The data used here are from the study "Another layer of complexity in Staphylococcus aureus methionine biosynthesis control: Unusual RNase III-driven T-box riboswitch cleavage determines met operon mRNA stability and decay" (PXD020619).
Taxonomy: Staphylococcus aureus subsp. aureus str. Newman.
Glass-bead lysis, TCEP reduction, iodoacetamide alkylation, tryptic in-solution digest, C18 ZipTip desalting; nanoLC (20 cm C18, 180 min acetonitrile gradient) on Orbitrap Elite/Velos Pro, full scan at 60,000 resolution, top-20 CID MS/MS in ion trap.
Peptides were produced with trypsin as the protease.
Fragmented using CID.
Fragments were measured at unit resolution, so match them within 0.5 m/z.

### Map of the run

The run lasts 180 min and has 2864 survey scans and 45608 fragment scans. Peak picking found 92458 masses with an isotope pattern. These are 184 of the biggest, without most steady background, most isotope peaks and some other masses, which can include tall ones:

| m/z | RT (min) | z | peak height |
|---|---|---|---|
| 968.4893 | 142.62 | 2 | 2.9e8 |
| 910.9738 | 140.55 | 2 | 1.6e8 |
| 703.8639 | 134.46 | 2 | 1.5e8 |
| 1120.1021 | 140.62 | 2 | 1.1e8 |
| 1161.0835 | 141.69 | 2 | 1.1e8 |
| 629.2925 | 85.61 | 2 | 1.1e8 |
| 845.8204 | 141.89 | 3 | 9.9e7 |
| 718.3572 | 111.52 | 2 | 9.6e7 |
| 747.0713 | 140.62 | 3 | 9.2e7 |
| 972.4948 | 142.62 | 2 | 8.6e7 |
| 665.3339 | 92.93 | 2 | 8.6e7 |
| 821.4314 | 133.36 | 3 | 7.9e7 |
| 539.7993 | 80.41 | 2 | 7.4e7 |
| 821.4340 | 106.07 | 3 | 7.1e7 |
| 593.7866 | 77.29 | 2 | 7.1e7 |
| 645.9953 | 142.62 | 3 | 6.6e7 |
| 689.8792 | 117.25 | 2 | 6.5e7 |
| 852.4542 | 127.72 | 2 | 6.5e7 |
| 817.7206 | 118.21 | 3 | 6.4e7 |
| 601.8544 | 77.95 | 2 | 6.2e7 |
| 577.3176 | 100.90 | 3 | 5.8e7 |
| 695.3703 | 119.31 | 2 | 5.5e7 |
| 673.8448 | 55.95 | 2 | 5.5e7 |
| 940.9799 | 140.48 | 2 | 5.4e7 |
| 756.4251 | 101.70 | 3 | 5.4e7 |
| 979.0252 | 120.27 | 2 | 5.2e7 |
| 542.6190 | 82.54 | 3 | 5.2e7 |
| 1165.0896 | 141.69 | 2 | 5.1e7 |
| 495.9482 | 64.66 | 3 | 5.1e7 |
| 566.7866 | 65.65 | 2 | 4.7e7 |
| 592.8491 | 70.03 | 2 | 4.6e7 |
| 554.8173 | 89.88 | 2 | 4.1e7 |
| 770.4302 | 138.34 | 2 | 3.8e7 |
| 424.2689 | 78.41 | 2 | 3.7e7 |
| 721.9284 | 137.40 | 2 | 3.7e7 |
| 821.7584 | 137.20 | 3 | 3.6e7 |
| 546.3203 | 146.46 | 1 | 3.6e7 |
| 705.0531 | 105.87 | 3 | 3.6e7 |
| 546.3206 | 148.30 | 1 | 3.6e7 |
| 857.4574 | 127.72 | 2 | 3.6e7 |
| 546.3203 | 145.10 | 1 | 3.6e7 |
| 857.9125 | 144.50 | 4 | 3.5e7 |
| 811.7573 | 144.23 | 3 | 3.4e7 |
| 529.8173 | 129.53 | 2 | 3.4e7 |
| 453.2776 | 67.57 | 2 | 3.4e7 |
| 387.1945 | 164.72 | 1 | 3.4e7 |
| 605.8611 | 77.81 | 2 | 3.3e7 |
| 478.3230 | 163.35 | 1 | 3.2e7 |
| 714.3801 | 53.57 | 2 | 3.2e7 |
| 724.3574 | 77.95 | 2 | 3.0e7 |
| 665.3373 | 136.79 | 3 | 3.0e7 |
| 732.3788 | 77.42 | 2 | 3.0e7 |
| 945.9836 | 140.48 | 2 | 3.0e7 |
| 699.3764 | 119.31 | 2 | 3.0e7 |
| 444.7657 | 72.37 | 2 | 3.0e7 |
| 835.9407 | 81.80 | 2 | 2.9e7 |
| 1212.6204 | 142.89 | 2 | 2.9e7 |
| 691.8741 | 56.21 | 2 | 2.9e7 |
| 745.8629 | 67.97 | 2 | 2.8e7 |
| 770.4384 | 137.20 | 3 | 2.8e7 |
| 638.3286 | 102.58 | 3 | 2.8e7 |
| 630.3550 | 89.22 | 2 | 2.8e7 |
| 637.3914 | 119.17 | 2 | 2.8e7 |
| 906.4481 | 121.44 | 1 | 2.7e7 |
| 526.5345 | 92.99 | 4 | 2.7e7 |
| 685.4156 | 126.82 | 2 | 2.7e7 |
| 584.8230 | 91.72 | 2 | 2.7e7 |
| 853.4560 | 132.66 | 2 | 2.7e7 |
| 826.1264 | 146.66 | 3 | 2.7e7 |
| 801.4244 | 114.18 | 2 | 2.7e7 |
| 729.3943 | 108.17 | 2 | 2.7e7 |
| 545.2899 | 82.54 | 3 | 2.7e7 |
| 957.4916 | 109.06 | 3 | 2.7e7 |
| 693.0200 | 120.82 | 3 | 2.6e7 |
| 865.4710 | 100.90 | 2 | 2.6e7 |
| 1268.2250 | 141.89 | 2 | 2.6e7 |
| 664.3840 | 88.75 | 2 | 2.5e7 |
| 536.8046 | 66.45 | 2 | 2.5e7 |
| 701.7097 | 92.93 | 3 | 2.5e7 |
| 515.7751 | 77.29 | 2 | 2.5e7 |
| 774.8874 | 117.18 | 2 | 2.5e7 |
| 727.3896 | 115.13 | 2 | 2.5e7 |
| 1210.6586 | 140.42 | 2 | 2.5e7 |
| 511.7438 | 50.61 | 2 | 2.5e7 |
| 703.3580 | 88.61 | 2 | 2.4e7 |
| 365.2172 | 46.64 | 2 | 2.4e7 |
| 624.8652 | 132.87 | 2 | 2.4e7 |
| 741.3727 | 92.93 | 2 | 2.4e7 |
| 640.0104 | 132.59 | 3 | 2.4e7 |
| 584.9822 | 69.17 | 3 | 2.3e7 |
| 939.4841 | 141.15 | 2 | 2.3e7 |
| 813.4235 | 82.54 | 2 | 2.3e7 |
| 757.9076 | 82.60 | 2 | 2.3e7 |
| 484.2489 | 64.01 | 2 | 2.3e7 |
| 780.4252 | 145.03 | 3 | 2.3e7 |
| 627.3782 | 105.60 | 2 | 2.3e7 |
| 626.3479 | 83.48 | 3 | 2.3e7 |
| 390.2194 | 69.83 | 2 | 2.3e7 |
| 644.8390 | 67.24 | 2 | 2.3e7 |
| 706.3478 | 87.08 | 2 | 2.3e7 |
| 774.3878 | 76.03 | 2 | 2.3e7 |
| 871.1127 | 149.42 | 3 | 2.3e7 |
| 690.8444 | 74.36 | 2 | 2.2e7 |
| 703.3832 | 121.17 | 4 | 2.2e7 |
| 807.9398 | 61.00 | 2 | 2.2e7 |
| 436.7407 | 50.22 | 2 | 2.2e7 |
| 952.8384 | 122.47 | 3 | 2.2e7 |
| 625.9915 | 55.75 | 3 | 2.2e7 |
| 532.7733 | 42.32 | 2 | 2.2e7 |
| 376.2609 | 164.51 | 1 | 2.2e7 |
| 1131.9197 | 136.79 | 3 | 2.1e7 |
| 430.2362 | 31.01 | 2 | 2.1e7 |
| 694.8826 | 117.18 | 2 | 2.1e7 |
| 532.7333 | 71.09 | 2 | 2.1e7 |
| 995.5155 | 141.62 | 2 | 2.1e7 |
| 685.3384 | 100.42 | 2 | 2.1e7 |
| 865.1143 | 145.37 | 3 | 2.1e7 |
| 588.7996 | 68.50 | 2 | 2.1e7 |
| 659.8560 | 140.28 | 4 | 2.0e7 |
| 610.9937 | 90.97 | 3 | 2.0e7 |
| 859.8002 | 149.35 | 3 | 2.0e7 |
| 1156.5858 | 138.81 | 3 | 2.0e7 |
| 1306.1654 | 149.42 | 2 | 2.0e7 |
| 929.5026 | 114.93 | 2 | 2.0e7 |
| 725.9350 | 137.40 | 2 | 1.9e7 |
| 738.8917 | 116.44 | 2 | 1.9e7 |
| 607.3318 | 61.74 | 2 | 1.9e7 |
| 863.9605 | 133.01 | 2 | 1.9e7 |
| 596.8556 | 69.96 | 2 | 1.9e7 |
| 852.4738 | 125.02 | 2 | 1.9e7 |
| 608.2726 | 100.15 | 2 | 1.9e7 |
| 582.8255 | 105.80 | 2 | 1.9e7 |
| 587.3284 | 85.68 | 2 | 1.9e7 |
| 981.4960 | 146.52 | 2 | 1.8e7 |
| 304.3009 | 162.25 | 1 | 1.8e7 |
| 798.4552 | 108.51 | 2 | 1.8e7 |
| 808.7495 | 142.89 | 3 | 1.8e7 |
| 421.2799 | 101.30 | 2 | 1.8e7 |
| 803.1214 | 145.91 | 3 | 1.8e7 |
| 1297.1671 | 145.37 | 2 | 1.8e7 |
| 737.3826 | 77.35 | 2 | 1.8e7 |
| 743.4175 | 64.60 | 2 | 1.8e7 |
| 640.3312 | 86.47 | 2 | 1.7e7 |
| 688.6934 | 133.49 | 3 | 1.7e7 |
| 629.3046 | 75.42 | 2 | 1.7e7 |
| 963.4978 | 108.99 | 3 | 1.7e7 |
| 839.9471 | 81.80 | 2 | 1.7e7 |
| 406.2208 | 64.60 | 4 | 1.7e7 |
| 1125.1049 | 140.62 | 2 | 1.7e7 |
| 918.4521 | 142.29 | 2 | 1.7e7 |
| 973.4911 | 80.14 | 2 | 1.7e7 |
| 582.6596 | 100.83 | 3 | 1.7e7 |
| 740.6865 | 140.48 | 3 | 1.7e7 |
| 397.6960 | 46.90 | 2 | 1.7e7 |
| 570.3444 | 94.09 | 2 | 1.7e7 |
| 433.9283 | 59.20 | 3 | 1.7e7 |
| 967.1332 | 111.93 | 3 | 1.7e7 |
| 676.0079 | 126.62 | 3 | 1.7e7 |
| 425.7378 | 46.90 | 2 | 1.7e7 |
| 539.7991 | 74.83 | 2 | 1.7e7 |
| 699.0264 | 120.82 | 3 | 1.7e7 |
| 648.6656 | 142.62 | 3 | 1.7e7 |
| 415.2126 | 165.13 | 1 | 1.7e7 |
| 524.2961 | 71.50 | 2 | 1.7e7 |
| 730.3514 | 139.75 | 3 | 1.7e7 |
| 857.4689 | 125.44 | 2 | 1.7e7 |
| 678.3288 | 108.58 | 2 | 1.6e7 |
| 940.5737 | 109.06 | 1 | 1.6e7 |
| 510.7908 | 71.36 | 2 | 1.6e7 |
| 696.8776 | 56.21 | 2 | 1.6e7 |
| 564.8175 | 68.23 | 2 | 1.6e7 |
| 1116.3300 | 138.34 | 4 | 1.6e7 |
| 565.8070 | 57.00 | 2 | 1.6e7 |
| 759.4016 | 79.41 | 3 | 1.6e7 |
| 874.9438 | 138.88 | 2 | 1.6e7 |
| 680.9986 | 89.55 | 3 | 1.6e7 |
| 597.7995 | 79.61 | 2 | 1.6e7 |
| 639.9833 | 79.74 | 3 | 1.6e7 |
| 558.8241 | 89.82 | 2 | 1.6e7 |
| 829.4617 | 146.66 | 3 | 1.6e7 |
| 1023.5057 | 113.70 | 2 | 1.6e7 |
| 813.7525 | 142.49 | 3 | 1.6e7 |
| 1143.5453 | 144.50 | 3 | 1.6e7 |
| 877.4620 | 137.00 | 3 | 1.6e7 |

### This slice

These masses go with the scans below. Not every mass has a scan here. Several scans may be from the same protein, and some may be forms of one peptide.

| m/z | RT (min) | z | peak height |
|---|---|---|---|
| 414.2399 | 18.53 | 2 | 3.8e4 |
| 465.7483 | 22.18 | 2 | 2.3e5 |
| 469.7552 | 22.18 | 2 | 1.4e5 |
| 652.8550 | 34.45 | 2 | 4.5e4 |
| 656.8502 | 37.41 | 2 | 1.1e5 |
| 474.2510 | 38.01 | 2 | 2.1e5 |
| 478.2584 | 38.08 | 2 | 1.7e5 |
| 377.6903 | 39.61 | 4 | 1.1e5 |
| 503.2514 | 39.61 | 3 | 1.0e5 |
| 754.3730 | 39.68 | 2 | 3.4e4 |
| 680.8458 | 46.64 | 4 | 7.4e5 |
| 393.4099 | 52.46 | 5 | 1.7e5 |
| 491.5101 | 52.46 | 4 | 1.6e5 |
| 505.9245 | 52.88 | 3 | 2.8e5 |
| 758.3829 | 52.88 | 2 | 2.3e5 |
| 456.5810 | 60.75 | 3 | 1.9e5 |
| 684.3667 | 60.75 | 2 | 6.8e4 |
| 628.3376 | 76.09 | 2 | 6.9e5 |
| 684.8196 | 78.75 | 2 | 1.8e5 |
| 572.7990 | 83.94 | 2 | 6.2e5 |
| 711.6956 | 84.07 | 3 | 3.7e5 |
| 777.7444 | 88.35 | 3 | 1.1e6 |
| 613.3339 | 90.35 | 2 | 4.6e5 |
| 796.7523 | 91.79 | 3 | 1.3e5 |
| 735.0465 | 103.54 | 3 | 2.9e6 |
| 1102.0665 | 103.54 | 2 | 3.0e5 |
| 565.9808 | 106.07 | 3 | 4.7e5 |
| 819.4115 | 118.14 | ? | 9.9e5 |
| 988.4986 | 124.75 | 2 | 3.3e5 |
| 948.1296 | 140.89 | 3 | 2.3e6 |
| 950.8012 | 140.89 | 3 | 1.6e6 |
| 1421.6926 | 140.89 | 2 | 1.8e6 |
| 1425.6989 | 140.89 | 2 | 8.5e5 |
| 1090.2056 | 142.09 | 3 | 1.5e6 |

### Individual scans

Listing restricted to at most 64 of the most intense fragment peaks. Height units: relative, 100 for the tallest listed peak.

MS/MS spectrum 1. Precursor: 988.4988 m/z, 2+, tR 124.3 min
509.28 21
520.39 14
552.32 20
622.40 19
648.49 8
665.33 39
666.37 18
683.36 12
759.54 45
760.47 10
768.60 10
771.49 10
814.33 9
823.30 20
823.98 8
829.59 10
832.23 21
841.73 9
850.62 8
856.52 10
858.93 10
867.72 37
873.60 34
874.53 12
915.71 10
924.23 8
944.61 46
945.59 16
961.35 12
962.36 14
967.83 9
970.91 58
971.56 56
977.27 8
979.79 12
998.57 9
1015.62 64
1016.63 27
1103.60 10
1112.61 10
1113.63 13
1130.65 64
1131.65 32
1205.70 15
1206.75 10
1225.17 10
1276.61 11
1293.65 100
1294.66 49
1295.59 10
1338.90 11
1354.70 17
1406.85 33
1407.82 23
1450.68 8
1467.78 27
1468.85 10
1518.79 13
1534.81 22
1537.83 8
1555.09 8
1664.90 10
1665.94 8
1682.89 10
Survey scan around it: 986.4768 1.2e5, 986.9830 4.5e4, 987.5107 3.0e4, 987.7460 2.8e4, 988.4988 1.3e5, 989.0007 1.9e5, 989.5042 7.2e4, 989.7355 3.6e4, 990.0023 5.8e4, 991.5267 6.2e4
Suggested sequence: ELAQQLYDAANHLSQFK (0.99)
From: DEAD-box ATP-dependent RNA helicase CshB (cshB, A0A0H3KGR0)
Fragment annotation: 509.28 (y4), 552.32 (b5-H2O), 622.40 (y5), 683.36 (b6), 759.54 (y6), 760.47 (y6 isotope), 832.23 (y14++), 856.52 (y7-NH3), 867.72 (y15++), 873.60 (y7), 874.53 (y7 isotope), 924.23 (y16++), 944.61 (y8), 945.59 (y8 isotope), 979.79 (parent-H2O++), 998.57 (y9-NH3), 1015.62 (y9), 1016.63 (y9 isotope), 1103.60 (b10), 1112.61 (y10-H2O), 1113.63 (y10-NH3), 1130.65 (y10), 1131.65 (y10 isotope), 1293.65 (y11), 1294.66 (y11 isotope), 1354.70 (b12), 1406.85 (y12), 1407.82 (y12 isotope), 1450.68 (b13-NH3), 1467.78 (b13), 1468.85 (b13 isotope), 1534.81 (y13), 1537.83 (b14-NH3), 1664.90 (b15-H2O), 1665.94 (b15-H2O isotope), 1682.89 (b15)

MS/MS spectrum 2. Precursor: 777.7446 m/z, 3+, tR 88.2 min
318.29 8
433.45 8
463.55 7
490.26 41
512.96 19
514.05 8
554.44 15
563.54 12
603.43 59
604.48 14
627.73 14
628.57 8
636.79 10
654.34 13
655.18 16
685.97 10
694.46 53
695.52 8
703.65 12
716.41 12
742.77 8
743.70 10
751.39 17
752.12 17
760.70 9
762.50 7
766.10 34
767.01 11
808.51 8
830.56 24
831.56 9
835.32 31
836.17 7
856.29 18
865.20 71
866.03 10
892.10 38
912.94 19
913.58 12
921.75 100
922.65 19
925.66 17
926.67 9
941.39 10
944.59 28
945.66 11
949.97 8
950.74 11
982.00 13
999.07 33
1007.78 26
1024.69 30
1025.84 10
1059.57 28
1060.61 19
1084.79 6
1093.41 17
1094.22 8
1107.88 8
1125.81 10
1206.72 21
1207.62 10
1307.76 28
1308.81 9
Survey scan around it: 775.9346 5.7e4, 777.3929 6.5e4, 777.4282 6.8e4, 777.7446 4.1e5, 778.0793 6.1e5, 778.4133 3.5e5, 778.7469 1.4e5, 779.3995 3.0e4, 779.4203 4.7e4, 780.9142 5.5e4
Suggested sequence: KLKPEDTIVTFDNGGIIGDGNK (0.99)
From: DAHP synthetase-chorismate mutase (NWMN_1630, A0A0H3K927)
Fragment annotation: 318.29 (y3), 433.45 (y4), 490.26 (y5), 512.96 (b9++), 563.54 (b10++), 603.43 (y6), 604.48 (y6 isotope), 654.34 (y13++), 694.46 (b12++), 716.41 (y7), 751.39 (b13++ or y15-H2O++), 760.70 (y15++), 808.51 (b15++), 830.56 (y9), 831.56 (y9 isotope), 856.29 (b16-H2O++), 865.20 (b16++), 921.75 (b17++), 925.66 (b8), 926.67 (b8 isotope), 944.59 (y10), 945.66 (y10 isotope), 949.97 (b18++), 1007.78 (b19++ or b9-NH3), 1024.69 (b9), 1025.84 (b9 isotope), 1059.57 (y11), 1060.61 (y11 isotope), 1093.41 (b21++ or y21-H2O++), 1107.88 (b10-H2O), 1125.81 (b10), 1206.72 (y12), 1207.62 (y12 isotope), 1307.76 (y13), 1308.81 (y13 isotope)

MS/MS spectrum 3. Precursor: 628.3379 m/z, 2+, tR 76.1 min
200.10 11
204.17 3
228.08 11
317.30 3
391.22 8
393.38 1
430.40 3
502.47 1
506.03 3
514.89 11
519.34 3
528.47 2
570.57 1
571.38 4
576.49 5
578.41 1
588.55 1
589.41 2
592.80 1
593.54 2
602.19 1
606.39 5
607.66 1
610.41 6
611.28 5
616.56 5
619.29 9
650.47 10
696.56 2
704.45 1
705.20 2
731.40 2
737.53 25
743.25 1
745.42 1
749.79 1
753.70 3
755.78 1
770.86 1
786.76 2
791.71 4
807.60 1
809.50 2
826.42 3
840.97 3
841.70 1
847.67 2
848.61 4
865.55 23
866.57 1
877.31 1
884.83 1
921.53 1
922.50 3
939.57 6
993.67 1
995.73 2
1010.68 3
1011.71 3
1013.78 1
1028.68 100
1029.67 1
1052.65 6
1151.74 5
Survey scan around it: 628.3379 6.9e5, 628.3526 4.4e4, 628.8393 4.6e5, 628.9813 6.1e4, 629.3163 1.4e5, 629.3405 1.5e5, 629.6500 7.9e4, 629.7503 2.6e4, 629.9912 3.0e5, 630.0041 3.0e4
Suggested sequence: NIYQSGYILGK (0.99)
From: Sucrose-6-phosphate hydrolase (scrB, A0A0H3K9M9)
Fragment annotation: 200.10 (a2), 204.17 (y2), 228.08 (b2), 317.30 (y3), 391.22 (b3), 430.40 (y4), 514.89 (y9++), 519.34 (b4), 571.38 (y10++), 576.49 (y5-NH3), 593.54 (y5), 606.39 (b5), 619.29 (parent-H2O++), 650.47 (y6), 737.53 (y7), 809.50 (b7-NH3), 826.42 (b7), 847.67 (y8-H2O), 848.61 (y8-NH3), 865.55 (y8), 866.57 (y8 isotope), 922.50 (b8-NH3), 939.57 (b8), 1010.68 (y9-H2O), 1011.71 (y9-H2O isotope), 1028.68 (y9), 1029.67 (y9 isotope), 1052.65 (b9)

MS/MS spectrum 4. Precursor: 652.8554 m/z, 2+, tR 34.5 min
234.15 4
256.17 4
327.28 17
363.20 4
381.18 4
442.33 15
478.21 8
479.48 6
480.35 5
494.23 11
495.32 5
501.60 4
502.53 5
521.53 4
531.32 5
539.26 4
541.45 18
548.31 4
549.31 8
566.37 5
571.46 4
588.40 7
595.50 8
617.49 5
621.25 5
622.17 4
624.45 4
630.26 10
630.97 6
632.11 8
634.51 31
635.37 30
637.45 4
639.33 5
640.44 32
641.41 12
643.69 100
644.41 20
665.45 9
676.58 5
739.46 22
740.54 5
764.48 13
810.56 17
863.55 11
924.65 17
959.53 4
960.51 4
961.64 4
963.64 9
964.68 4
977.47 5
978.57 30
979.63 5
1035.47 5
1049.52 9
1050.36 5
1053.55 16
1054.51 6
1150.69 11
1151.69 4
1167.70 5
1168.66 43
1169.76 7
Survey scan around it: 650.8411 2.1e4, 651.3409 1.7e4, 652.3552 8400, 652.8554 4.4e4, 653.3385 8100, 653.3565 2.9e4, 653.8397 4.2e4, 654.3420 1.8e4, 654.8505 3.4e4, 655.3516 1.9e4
Suggested sequence: K(+8)DENAVVVDATK(+8) (0.99)
From: UDP-N-acetylglucosamine 1-carboxyvinyltransferase 1 (murA1, Q931H5)
Fragment annotation: 234.15 (b2-H2O), 256.17 (y2), 327.28 (y3), 363.20 (b3-H2O), 381.18 (b3), 442.33 (y4), 478.21 (b4-NH3), 495.32 (b4), 541.45 (y5), 548.31 (b5-H2O), 549.31 (b5-NH3), 566.37 (b5), 637.45 (a6), 640.44 (y6), 641.41 (y6 isotope), 643.69 (parent-H2O++), 665.45 (b6), 739.46 (y7), 740.54 (y7 isotope), 764.48 (b7), 810.56 (y8), 863.55 (b8), 924.65 (y9), 961.64 (b9-NH3), 978.57 (b9), 979.63 (b9 isotope), 1049.52 (b10), 1050.36 (b10 isotope), 1053.55 (y10), 1054.51 (y10 isotope), 1150.69 (b11), 1168.66 (y11), 1169.76 (y11 isotope)

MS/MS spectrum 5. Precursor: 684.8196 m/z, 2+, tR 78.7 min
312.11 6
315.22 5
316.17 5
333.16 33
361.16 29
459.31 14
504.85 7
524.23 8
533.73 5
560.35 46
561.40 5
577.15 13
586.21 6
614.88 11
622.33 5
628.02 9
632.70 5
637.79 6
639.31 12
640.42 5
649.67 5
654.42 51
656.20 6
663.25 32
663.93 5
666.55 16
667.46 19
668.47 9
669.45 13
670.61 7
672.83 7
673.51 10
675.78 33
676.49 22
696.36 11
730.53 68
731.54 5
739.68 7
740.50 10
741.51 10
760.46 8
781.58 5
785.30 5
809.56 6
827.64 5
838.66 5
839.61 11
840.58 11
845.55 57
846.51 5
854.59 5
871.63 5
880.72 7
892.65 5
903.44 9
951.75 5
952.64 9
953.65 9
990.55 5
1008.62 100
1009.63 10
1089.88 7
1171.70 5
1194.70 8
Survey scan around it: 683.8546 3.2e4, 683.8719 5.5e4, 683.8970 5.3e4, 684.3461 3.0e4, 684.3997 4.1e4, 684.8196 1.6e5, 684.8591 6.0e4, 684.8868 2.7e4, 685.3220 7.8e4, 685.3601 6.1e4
Suggested sequence: (+26)-NGYYDGITFHR (0.90)
From: Putative peptidyl-prolyl cis-trans isomerase (SAV0954, Q99VD4)
Fragment annotation: 333.16 (a3), 361.16 (b3), 459.31 (y3), 504.85 (y8++), 524.23 (b4), 560.35 (y4), 561.40 (y4 isotope), 614.88 (y10++), 622.33 (b5-NH3), 639.31 (b5), 640.42 (b5 isotope), 673.51 (y5), 675.78 (parent-H2O++), 696.36 (b6), 730.53 (y6), 731.54 (y6 isotope), 809.56 (b7), 845.55 (y7), 846.51 (y7 isotope), 990.55 (y8-H2O), 1008.62 (y8), 1009.63 (y8 isotope), 1171.70 (y9), 1194.70 (b10)

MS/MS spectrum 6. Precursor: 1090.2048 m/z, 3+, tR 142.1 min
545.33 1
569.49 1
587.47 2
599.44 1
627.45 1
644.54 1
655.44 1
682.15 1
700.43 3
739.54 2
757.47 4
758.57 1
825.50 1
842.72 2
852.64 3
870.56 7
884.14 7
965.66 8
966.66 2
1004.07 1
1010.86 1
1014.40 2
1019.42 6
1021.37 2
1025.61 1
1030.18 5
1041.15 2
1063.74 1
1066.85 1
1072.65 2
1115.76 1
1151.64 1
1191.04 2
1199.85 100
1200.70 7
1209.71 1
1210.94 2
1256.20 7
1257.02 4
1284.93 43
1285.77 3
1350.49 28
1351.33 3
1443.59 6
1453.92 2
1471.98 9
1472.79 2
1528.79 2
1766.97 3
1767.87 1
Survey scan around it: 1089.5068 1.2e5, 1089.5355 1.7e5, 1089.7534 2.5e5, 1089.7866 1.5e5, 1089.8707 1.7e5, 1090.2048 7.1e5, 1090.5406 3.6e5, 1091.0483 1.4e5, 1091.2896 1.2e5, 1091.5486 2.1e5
Suggested sequence: VLIGWMGLPEIEYPTDNEGWAHC(cam)LTIPR with an M+1 precursor (0.80) / VLIGWMGLPEIEYPTDN(deam)EGWAHC(cam)LTIPR (0.05)
From: Sucrose-6-phosphate hydrolase (scrB, A0A0H3K9M9)
Fragment annotation (first sequence): 700.43 (b6), 739.54 (b7-H2O), 757.47 (b7), 758.57 (b7 isotope), 852.64 (b8-H2O), 870.56 (b8), 884.14 (y15++), 965.66 (y16++), 1019.42 (y26+++), 1030.18 (y17++), 1199.85 (y20++), 1209.71 (b11), 1256.20 (y21++), 1284.93 (y22++), 1350.49 (y23++), 1471.98 (y25++), 1766.97 (y15), 1767.87 (y15 isotope)

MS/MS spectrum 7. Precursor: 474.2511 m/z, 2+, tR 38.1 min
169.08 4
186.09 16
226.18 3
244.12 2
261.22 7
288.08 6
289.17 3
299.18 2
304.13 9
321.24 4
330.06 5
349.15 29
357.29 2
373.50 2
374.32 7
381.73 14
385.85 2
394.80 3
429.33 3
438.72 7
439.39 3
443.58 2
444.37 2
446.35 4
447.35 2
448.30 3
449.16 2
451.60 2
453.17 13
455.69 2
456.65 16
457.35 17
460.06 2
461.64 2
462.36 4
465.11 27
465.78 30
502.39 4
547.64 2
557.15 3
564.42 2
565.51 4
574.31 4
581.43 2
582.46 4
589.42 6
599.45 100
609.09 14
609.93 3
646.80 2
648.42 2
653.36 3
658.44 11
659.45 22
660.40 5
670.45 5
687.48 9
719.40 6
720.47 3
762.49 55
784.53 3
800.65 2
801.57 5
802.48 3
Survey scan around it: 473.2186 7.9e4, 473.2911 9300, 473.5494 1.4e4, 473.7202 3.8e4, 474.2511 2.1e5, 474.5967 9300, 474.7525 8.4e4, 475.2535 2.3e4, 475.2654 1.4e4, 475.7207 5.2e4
Suggested sequence: ANYPQLNK (0.99)
From: Putative peptidyl-prolyl cis-trans isomerase (SAV0954, Q99VD4)
Fragment annotation: 169.08 (b2-NH3), 186.09 (b2), 261.22 (y2), 321.24 (a3), 349.15 (b3), 357.29 (y3-NH3), 374.32 (y3), 381.73 (y6++), 429.33 (b4-NH3), 446.35 (b4), 465.11 (parent-H2O++), 502.39 (y4), 574.31 (b5), 581.43 (y5-H2O), 582.46 (y5-NH3), 599.45 (y5), 659.45 (a6), 670.45 (b6-NH3), 687.48 (b6), 762.49 (y6), 801.57 (b7), 802.48 (b7 isotope)

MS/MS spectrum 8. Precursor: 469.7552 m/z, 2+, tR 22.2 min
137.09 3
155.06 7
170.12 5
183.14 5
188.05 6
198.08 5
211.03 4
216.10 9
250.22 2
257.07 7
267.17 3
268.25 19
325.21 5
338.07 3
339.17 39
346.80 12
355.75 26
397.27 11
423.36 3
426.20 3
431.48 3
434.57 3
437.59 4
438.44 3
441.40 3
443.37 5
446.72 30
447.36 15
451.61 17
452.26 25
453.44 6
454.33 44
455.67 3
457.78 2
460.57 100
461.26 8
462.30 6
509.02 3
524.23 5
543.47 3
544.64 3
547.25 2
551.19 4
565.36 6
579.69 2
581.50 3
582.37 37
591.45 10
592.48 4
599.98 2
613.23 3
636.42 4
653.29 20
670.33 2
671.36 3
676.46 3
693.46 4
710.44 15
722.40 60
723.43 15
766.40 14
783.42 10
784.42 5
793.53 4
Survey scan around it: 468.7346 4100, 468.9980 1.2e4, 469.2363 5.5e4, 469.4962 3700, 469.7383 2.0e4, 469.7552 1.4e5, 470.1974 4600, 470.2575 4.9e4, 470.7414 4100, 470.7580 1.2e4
Suggested sequence: EVQQGEIK(+8) (0.99)
From: Putative peptidyl-prolyl cis-trans isomerase (SAV0954, Q99VD4)
Fragment annotation: 250.22 (y2-H2O), 268.25 (y2), 339.17 (b3-H2O), 346.80 (y6-H2O++), 355.75 (y6++), 397.27 (y3), 454.33 (y4), 460.57 (parent-H2O++), 524.23 (b5-H2O), 565.36 (y5-NH3), 582.37 (y5), 653.29 (b6-H2O), 671.36 (b6), 693.46 (y6-NH3), 710.44 (y6), 766.40 (b7-H2O), 784.42 (b7)

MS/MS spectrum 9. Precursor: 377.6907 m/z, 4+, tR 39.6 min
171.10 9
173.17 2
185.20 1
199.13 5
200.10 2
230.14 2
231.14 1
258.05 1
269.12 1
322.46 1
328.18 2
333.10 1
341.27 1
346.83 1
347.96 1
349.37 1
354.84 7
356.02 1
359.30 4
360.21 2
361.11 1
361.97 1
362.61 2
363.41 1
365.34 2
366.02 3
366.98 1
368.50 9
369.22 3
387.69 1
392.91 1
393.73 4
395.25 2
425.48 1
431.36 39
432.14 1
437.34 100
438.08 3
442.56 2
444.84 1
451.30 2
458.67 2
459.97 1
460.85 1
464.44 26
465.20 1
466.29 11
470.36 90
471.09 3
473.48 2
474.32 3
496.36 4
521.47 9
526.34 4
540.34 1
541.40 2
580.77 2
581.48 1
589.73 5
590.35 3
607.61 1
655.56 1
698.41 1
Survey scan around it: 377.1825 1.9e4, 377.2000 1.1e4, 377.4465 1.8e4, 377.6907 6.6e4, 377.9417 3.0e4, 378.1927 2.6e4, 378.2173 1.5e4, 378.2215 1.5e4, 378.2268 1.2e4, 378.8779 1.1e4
Suggested sequence: VVMHTNKGDMTFK (0.99)
From: Putative peptidyl-prolyl cis-trans isomerase (SAV0954, Q99VD4)
Fragment annotation: 171.10 (a2), 199.13 (b2), 431.36 (y11-H2O+++), 437.34 (y11+++), 464.44 (y12-H2O+++), 470.36 (y12+++), 521.47 (y9++), 526.34 (y4), 589.73 (y10++)

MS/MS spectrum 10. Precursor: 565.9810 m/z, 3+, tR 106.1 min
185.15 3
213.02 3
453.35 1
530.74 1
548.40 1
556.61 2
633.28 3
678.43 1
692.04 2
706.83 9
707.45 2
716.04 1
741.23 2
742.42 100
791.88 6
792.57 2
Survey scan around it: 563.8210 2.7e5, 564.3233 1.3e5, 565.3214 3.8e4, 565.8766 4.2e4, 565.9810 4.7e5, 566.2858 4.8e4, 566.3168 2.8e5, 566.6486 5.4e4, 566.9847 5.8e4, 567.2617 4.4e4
Suggested sequence: IVAFDINDDK(+8)LAFAK(+8) (0.90)
From: Alcohol dehydrogenase (adh, Q99W07)
Fragment annotation: 185.15 (a2), 213.02 (b2), 633.28 (y11++), 706.83 (y12++), 742.42 (y13++), 791.88 (y14++)

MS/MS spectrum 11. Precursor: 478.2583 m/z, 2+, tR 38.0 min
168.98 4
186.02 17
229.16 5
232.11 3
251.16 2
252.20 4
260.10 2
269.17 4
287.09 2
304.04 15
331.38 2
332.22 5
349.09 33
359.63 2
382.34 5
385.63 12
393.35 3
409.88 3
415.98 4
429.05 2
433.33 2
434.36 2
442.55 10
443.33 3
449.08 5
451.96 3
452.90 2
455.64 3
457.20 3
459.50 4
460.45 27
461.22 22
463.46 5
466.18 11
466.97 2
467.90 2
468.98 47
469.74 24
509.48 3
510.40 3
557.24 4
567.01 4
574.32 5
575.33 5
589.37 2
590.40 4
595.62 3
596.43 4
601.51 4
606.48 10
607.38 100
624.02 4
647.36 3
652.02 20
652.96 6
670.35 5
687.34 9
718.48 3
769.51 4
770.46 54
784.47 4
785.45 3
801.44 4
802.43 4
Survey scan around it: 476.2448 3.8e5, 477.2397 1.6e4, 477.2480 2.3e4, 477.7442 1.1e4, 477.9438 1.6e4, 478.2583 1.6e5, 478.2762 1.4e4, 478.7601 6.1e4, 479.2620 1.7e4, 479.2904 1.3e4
Relative to scan 7, the neutral mass is about 8.01 Da heavier. Shared peaks include that scan's b2, b3, b5, b6 and b7. Shifted by that mass: that scan's y2 to 269.17, y3 to 382.34, y4 to 510.40, y5 to 607.38, y6 to 770.46.
Suggested sequence: ANYPQLNK(+8) (0.99)
From: Putative peptidyl-prolyl cis-trans isomerase (SAV0954, Q99VD4)
Fragment annotation: 168.98 (b2-NH3), 186.02 (b2), 251.16 (y2-H2O), 252.20 (y2-NH3), 269.17 (y2), 332.22 (b3-NH3), 349.09 (b3), 382.34 (y3), 385.63 (y6++), 468.98 (parent-H2O++), 510.40 (y4), 557.24 (b5-NH3), 574.32 (b5), 590.40 (y5-NH3), 607.38 (y5), 670.35 (b6-NH3), 687.34 (b6), 770.46 (y6), 784.47 (b7-NH3), 801.44 (b7)

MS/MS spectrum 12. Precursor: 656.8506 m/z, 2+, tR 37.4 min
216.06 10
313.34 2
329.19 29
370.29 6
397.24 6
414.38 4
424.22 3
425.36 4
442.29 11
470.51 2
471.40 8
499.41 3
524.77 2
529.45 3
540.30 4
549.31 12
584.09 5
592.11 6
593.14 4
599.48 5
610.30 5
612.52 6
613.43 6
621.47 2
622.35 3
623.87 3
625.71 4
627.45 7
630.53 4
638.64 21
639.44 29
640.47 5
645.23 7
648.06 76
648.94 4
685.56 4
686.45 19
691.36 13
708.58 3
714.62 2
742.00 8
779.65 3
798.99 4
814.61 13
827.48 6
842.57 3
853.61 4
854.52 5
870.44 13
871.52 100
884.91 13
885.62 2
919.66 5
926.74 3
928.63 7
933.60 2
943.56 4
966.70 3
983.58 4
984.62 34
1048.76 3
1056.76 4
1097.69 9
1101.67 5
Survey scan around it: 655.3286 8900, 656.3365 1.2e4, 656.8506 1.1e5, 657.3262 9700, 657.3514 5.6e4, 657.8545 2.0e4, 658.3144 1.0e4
Suggested sequence: TNLIGQSQTGTGK(+8) (0.99)
From: DEAD-box ATP-dependent RNA helicase CshB (cshB, A0A0H3KGR0)
Fragment annotation: 216.06 (b2), 313.34 (y3), 329.19 (b3), 370.29 (y4), 414.38 (a4), 425.36 (b4-NH3), 442.29 (b4), 471.40 (y5 or a5), 499.41 (b5), 549.31 (y11++), 627.45 (b6), 648.06 (parent-H2O++), 686.45 (y7), 814.61 (y8), 842.57 (b8), 854.52 (y9-NH3), 871.52 (y9), 943.56 (b9), 983.58 (b10-NH3), 984.62 (y10), 1097.69 (y11), 1101.67 (b11)

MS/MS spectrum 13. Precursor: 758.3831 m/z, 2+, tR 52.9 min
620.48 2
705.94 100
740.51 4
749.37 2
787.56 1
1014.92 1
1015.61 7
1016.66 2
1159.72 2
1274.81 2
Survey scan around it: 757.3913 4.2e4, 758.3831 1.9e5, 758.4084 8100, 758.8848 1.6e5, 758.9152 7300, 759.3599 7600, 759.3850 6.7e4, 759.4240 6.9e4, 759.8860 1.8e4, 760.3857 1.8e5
Suggested sequence: YLSHPEYVAVDSK(+8) (0.85)
From: DEAD-box ATP-dependent RNA helicase CshB (cshB, A0A0H3KGR0)
Fragment annotation: 749.37 (parent-H2O++), 1015.61 (y9), 1016.66 (y9 isotope), 1159.72 (b10), 1274.81 (b11)

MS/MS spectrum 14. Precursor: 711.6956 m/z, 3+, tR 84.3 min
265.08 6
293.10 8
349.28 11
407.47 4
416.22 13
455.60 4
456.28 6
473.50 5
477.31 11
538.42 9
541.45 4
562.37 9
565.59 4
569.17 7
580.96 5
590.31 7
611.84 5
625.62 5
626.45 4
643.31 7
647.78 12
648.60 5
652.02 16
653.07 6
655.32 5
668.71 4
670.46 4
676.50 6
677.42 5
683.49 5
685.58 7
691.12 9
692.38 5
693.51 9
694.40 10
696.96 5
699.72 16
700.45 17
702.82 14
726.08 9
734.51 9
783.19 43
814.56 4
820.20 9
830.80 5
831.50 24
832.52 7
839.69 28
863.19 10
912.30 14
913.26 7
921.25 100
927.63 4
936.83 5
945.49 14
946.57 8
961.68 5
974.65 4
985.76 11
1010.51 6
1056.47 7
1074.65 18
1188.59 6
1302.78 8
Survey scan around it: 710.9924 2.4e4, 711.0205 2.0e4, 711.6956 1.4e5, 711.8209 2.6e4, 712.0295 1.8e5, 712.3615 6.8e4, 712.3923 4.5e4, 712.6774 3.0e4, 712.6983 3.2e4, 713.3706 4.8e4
Suggested sequence: YEYINGVHVINPGSISQSR (0.99)
From: Phosphoesterase (NWMN_1065, A0A0H3K885)
Fragment annotation: 265.08 (a2), 293.10 (b2), 416.22 (y8++), 456.28 (b3), 473.50 (y9++), 477.31 (y4), 538.42 (b9++), 569.17 (b4), 590.31 (y5), 647.78 (y12++), 652.02 (b11++), 683.49 (b5), 700.45 (b12++), 726.08 (y14++), 734.51 (y7), 783.19 (y15++), 820.20 (b15-H2O++), 831.50 (y8), 832.52 (y8 isotope), 839.69 (y16++), 921.25 (y17++), 945.49 (y9), 946.57 (y9 isotope), 985.76 (y18++), 1188.59 (b10), 1302.78 (b11)

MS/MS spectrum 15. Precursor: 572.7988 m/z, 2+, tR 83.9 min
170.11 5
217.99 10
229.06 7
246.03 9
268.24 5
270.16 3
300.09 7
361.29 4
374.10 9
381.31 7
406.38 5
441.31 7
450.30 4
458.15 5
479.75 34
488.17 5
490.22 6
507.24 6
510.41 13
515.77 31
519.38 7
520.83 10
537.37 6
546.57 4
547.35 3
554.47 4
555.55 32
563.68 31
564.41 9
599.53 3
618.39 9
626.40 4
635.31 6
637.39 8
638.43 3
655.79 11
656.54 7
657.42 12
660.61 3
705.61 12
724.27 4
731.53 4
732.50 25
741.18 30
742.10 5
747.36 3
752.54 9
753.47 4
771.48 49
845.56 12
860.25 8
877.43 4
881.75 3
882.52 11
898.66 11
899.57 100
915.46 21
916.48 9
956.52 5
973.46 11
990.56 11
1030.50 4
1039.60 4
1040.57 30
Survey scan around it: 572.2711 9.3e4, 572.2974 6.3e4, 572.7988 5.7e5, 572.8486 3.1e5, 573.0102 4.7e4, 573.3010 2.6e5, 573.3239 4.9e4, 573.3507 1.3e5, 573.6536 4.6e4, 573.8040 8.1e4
Suggested sequence: NMQNFELLK(+8) (0.99)
From: DAHP synthetase-chorismate mutase (NWMN_1630, A0A0H3K927)
Fragment annotation: 217.99 (a2), 229.06 (b2-NH3), 246.03 (b2), 268.24 (y2), 374.10 (b3), 381.31 (y3), 450.30 (y7++), 488.17 (b4), 510.41 (y4), 515.77 (y8++), 563.68 (parent-H2O++), 635.31 (b5), 657.42 (y5), 747.36 (b6-NH3), 771.48 (y6), 877.43 (b7), 882.52 (y7-NH3), 899.57 (y7), 973.46 (b8-NH3), 990.56 (b8), 1030.50 (y8)

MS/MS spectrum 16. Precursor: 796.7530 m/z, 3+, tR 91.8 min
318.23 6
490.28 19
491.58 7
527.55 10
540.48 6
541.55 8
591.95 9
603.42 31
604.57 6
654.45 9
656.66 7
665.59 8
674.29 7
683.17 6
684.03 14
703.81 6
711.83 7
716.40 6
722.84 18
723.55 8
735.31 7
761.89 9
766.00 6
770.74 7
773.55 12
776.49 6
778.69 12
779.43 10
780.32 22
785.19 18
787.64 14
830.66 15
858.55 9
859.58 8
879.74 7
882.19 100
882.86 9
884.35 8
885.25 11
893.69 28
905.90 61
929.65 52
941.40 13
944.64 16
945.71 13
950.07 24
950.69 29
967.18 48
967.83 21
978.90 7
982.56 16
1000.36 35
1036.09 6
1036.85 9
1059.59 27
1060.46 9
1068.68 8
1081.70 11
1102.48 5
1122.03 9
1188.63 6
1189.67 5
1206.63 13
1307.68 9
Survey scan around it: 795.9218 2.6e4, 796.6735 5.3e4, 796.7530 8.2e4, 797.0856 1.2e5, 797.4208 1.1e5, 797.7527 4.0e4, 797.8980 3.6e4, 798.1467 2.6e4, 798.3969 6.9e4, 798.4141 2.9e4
Against scan 2, the neutral mass is about 57.03 Da heavier. The peaks in common include that scan's y6, y7, y9, y10, y11, y12, y13 and y13++. Moved by the same mass, divided by the ion's charge: scan 2's b8 to 982.56, b9 to 1081.70, b9++ to 541.55, b10++ to 591.95, b12++ to 722.84.
Suggested sequence: (cam)-KLKPEDTIVTFDNGGIIGDGNK (0.55)
From: DAHP synthetase-chorismate mutase (NWMN_1630, A0A0H3K927), if the peptide is right
Fragment annotation: 318.23 (y3), 490.28 (y5), 541.55 (b9++), 591.95 (b10++), 603.42 (y6), 604.57 (y6 isotope), 654.45 (y13++), 665.59 (b11++), 716.40 (y7), 722.84 (b12++), 773.55 (y8), 780.32 (b13++), 830.66 (y9), 893.69 (b16++), 944.64 (y10), 950.07 (b17++), 978.90 (b18++), 982.56 (b8), 1036.09 (b19++), 1059.59 (y11), 1060.46 (y11 isotope), 1081.70 (b9), 1122.03 (b21++), 1188.63 (y12-H2O), 1206.63 (y12), 1307.68 (y13)

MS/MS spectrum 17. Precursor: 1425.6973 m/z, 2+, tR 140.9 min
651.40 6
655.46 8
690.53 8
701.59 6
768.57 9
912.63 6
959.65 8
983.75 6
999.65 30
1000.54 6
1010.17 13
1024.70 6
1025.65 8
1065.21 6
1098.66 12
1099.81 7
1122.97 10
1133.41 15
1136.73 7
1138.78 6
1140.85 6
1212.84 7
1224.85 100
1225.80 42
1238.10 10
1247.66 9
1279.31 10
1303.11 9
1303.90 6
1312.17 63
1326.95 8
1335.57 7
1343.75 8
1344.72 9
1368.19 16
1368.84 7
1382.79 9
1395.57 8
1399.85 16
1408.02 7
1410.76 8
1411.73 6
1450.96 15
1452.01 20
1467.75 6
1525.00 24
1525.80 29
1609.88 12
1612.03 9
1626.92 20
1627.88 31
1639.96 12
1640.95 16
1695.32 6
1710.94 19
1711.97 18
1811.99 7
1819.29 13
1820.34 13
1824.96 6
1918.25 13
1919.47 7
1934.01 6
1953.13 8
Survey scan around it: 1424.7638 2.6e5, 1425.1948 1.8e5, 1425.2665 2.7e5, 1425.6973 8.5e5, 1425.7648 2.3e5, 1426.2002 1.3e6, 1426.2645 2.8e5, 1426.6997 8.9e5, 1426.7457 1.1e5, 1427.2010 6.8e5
Suggested sequence: EVPQNMLSQLADGGWPQPIVDAYGEK(+8) (0.90)
From: Putative peptidyl-prolyl cis-trans isomerase (SAV0954, Q99VD4)
Fragment annotation: 690.53 (y6), 912.63 (y17++), 999.65 (y9), 1000.54 (y9 isotope), 1133.41 (y21-H2O++), 1140.85 (b10), 1224.85 (y11), 1225.80 (y11 isotope), 1326.95 (b12), 1410.76 (y12), 1411.73 (y12 isotope), 1467.75 (y13), 1525.00 (y14), 1609.88 (b15-NH3), 1626.92 (b15), 1639.96 (y15), 1710.94 (y16), 1711.97 (y16 isotope), 1934.01 (y18-H2O)

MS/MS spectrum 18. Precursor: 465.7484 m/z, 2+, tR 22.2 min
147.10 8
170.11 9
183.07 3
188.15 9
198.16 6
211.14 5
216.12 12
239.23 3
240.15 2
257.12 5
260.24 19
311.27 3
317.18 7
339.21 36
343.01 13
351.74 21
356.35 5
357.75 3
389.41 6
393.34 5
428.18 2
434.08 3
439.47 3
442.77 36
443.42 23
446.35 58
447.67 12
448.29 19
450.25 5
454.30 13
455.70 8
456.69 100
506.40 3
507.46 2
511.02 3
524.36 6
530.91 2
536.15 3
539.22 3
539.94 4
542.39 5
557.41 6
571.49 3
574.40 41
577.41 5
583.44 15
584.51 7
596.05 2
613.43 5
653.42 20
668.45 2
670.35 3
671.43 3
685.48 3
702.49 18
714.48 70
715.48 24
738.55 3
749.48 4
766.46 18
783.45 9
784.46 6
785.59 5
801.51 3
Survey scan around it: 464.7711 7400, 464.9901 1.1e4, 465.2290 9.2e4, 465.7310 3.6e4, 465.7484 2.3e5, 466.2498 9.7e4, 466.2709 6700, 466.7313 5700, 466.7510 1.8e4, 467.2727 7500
Against scan 8, this peptide measures about 8.01 Da lighter. Moved by the same mass: that scan's y2 to 260.24, y3 to 389.41, y4 to 446.35, y5 to 574.40, y6 to 702.49.
Suggested sequence: EVQQGEIK (0.99)
From: Putative peptidyl-prolyl cis-trans isomerase (SAV0954, Q99VD4)
Fragment annotation: 147.10 (y1), 211.14 (b2-H2O), 260.24 (y2), 339.21 (b3-H2O), 351.74 (y6++), 389.41 (y3), 446.35 (y4), 456.69 (parent-H2O++), 524.36 (b5-H2O), 542.39 (b5), 557.41 (y5-NH3), 574.40 (y5), 653.42 (b6-H2O), 685.48 (y6-NH3), 702.49 (y6), 766.46 (b7-H2O), 783.45 (y7-H2O), 801.51 (y7)

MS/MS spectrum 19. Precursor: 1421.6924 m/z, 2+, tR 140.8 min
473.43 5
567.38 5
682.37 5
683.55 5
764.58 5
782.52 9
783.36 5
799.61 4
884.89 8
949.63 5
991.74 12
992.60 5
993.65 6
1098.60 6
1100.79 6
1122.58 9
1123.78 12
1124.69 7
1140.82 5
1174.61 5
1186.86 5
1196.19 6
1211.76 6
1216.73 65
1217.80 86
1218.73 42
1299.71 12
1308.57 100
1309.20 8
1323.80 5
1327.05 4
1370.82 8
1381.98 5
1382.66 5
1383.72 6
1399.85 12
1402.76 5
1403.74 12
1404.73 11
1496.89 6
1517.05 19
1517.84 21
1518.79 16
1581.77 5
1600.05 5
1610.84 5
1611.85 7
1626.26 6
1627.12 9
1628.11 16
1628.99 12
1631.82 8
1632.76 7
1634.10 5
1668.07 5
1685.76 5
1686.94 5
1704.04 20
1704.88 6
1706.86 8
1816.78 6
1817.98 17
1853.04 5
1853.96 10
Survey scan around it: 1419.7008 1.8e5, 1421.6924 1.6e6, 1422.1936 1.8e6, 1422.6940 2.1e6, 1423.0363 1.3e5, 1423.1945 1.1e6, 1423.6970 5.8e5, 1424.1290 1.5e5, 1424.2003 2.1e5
Relative to scan 17, this peptide measures about 8.01 Da lighter. Recurring here: scan 17's b10, b12 and b15. Shifted by that mass: scan 17's y9 to 991.74, y11 to 1216.73, y12 to 1402.76, y14 to 1517.05, y15 to 1631.82.
Suggested sequence: EVPQNMLSQLADGGWPQPIVDAYGEK (0.90)
From: Putative peptidyl-prolyl cis-trans isomerase (SAV0954, Q99VD4)
Fragment annotation: 567.38 (y5), 764.58 (y7-NH3), 991.74 (y9), 992.60 (y9 isotope), 1122.58 (b10-H2O), 1123.78 (b10-NH3), 1124.69 (b10-NH3 isotope), 1140.82 (b10), 1211.76 (b11), 1216.73 (y11), 1327.05 (b12), 1383.72 (b13), 1402.76 (y12), 1517.05 (y14), 1627.12 (b15), 1631.82 (y15), 1632.76 (y15 isotope), 1706.86 (b16-NH3)

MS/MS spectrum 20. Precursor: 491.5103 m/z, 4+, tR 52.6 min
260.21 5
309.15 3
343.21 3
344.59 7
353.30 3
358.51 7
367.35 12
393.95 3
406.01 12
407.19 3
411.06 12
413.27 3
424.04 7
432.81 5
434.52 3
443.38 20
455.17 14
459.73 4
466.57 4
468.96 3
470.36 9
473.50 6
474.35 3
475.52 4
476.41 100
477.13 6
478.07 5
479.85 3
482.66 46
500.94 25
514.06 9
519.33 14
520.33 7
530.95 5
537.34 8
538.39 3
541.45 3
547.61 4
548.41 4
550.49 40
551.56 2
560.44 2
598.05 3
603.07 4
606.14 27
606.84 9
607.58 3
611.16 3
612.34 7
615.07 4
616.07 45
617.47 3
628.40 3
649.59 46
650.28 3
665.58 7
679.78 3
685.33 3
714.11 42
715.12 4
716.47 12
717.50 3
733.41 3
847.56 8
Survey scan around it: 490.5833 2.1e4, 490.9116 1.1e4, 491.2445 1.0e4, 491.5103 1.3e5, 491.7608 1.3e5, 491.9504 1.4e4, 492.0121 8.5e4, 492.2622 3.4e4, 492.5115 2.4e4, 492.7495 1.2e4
Suggested sequence: QGTHLPVMVDVTHSTGRK (0.99)
From: DAHP synthetase-chorismate mutase (NWMN_1630, A0A0H3K927)
Fragment annotation: 367.35 (b7++ or y10+++), 411.06 (y11+++), 443.38 (y8++ or y4-H2O), 476.41 (y13+++), 482.66 (b9++), 500.94 (y9++), 514.06 (y14+++), 519.33 (b5-H2O), 537.34 (b5), 538.39 (b5 isotope), 548.41 (y5), 550.49 (y10++), 616.07 (y11++), 685.33 (y6), 714.11 (y13++), 716.47 (b7-NH3), 717.50 (b7-NH3 isotope), 733.41 (b7)

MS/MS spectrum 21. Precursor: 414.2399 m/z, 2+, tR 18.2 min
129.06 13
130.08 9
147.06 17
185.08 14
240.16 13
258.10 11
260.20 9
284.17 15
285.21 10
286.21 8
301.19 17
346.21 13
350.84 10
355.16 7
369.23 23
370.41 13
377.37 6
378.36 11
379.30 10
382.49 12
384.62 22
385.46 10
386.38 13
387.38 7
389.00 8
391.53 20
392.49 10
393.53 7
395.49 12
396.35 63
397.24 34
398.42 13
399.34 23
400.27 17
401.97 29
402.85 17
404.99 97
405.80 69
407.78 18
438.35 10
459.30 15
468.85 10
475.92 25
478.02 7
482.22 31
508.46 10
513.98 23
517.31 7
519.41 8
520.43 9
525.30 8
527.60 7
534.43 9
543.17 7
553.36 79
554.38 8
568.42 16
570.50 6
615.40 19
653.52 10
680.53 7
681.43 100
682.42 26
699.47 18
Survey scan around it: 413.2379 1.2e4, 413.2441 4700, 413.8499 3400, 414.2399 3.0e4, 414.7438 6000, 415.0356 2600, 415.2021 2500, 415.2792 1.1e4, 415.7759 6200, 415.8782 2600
Suggested sequence: (+26)-RGELAQK (0.70)
From: DAHP synthetase-chorismate mutase (NWMN_1630, A0A0H3K927), if the peptide is right
Fragment annotation: 147.06 (y1), 240.16 (b2), 346.21 (y3), 369.23 (b3), 404.99 (parent-H2O++), 459.30 (y4), 482.22 (b4), 525.30 (a5), 553.36 (b5), 554.38 (b5 isotope), 681.43 (b6), 682.42 (b6 isotope)

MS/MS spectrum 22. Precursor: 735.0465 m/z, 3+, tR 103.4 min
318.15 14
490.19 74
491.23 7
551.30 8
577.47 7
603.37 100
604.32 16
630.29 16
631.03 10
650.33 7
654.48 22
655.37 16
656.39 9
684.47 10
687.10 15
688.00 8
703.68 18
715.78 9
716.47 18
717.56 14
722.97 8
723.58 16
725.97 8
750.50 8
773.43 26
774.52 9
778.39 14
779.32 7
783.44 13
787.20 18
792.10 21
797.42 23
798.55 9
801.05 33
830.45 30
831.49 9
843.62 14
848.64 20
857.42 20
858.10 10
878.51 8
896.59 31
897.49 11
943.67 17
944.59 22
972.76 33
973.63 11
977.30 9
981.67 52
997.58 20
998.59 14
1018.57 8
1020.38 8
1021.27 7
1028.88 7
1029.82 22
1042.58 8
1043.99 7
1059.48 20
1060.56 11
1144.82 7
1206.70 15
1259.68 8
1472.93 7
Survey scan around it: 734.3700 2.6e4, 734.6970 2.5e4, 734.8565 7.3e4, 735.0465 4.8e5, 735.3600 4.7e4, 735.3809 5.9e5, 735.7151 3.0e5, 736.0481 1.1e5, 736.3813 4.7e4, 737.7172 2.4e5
Compared with scan 2, this peptide measures about 128.09 Da lighter. Recurring here: scan 2's y5, y6, y7, y9, y10, y11, y12 and y13++. Shifted by that mass, divided by the ion's charge: scan 2's b8 to 797.42 (b7 here), b9 to 896.59 (b8 here), b10 to 997.58 (b9 here), b12++ to 630.29 (b11++ here), b16++ to 801.05 (b15++ here).
Suggested sequence: LKPEDTIVTFDNGGIIGDGNK (0.99)
From: DAHP synthetase-chorismate mutase (NWMN_1630, A0A0H3K927)
Fragment annotation: 318.15 (y3), 490.19 (y5), 491.23 (y5 isotope), 603.37 (y6), 604.32 (y6 isotope), 630.29 (b11++), 654.48 (y13++), 684.47 (b6), 715.78 (b13++), 716.47 (y7), 773.43 (y8), 774.52 (y8 isotope), 792.10 (b15-H2O++), 797.42 (b7), 798.55 (b7 isotope), 801.05 (b15++), 830.45 (y9), 831.49 (y9 isotope), 848.64 (b16-H2O++), 857.42 (b16++), 878.51 (b8-H2O), 896.59 (b8), 897.49 (b8 isotope), 943.67 (b18++), 944.59 (y10), 981.67 (y19++), 997.58 (b9), 998.59 (b9 isotope), 1028.88 (b20++), 1059.48 (y11), 1060.56 (y11 isotope), 1144.82 (b10), 1206.70 (y12), 1259.68 (b11)

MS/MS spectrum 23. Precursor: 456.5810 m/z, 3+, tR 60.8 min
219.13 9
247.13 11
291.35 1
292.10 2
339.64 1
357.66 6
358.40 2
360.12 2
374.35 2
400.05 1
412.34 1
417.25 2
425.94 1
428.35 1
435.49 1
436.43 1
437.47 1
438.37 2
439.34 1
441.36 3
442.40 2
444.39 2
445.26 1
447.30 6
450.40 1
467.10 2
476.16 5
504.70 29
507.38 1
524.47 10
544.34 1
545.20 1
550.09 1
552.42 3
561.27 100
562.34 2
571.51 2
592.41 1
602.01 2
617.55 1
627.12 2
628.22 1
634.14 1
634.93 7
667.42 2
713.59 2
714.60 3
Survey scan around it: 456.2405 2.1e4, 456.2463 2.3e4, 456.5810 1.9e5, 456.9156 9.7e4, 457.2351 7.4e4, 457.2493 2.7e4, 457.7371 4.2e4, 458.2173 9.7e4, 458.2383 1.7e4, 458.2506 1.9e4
Suggested sequence: VFIGGTDIEK(+8)DR(+10) (0.99)
From: DEAD-box ATP-dependent RNA helicase CshB (cshB, A0A0H3KGR0)
Fragment annotation: 219.13 (a2), 247.13 (b2), 360.12 (b3), 417.25 (b4), 476.16 (y8++), 504.70 (y9++), 552.42 (y10-H2O++), 561.27 (y10++), 634.93 (y11++)

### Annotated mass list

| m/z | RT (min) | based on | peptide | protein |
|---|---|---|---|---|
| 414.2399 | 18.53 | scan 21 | (+26)-RGELAQK (uncertain) | DAHP synthetase-chorismate mutase (A0A0H3K927), if the peptide is right |
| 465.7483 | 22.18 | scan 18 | EVQQGEIK | SAV0954 |
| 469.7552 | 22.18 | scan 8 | EVQQGEIK(+8) | SAV0954 |
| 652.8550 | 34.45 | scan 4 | K(+8)DENAVVVDATK(+8) | murA1 |
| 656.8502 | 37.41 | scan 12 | TNLIGQSQTGTGK(+8) | cshB |
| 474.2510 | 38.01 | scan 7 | ANYPQLNK | SAV0954 |
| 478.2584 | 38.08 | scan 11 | ANYPQLNK(+8) | SAV0954 |
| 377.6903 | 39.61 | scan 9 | VVMHTNKGDMTFK | SAV0954 |
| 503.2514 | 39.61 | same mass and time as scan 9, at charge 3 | VVMHTNKGDMTFK | SAV0954 |
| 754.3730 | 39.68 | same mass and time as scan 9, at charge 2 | VVMHTNKGDMTFK | SAV0954 |
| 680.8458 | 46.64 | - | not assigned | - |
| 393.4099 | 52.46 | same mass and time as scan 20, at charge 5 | QGTHLPVMVDVTHSTGRK | DAHP synthetase-chorismate mutase (A0A0H3K927) |
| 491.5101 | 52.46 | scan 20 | QGTHLPVMVDVTHSTGRK | DAHP synthetase-chorismate mutase (A0A0H3K927) |
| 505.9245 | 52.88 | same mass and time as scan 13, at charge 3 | YLSHPEYVAVDSK(+8) | cshB |
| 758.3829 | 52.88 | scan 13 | YLSHPEYVAVDSK(+8) | cshB |
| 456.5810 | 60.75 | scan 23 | VFIGGTDIEK(+8)DR(+10) | cshB |
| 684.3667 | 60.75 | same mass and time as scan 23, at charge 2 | VFIGGTDIEK(+8)DR(+10) | cshB |
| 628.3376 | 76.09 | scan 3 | NIYQSGYILGK | scrB |
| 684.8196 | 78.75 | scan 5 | (+26)-NGYYDGITFHR | SAV0954 |
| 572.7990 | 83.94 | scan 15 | NMQNFELLK(+8) | DAHP synthetase-chorismate mutase (A0A0H3K927) |
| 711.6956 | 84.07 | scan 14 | YEYINGVHVINPGSISQSR | Phosphoesterase (A0A0H3K885) |
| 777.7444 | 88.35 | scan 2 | KLKPEDTIVTFDNGGIIGDGNK | DAHP synthetase-chorismate mutase (A0A0H3K927) |
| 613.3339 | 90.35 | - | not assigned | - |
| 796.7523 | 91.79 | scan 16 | (cam)-KLKPEDTIVTFDNGGIIGDGNK (uncertain) | DAHP synthetase-chorismate mutase (A0A0H3K927), if the peptide is right |
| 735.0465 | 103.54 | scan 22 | LKPEDTIVTFDNGGIIGDGNK | DAHP synthetase-chorismate mutase (A0A0H3K927) |
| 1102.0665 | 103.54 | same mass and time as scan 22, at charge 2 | LKPEDTIVTFDNGGIIGDGNK | DAHP synthetase-chorismate mutase (A0A0H3K927) |
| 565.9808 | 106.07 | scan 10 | IVAFDINDDK(+8)LAFAK(+8) | adh |
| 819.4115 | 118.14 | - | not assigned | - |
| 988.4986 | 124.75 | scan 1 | ELAQQLYDAANHLSQFK | cshB |
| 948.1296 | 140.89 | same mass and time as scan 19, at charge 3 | EVPQNMLSQLADGGWPQPIVDAYGEK | SAV0954 |
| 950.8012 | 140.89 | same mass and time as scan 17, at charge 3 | EVPQNMLSQLADGGWPQPIVDAYGEK(+8) | SAV0954 |
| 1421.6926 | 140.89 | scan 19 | EVPQNMLSQLADGGWPQPIVDAYGEK | SAV0954 |
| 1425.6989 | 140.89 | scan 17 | EVPQNMLSQLADGGWPQPIVDAYGEK(+8) | SAV0954 |
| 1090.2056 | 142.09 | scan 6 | VLIGWMGLPEIEYPTDNEGWAHC(cam)LTIPR with an M+1 precursor (uncertain) | scrB |

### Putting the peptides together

- Scans 1, 12, 13 and 23: 4 peptides of DEAD-box ATP-dependent RNA helicase CshB (cshB, A0A0H3KGR0). These scans cover residues 42-54, 83-99, 106-117 and 199-211 of its 448 residues.
- Scans 2, 15, 20 and 22: 4 peptides of DAHP synthetase-chorismate mutase (NWMN_1630, A0A0H3K927). These scans cover residues 98-119, 211-219 and 284-301 of its 363 residues. Scans 16 and 21 may belong here too.
- Scans 3 and 6: 2 peptides of Sucrose-6-phosphate hydrolase (scrB, A0A0H3K9M9). These scans cover residues 252-262 and 298-325 of its 494 residues.
- Scans 5, 7, 8, 9, 11, 17, 18 and 19: 5 peptides of Putative peptidyl-prolyl cis-trans isomerase (SAV0954, Q99VD4). These scans cover residues 2-30, 49-59 and 122-147 of its 197 residues.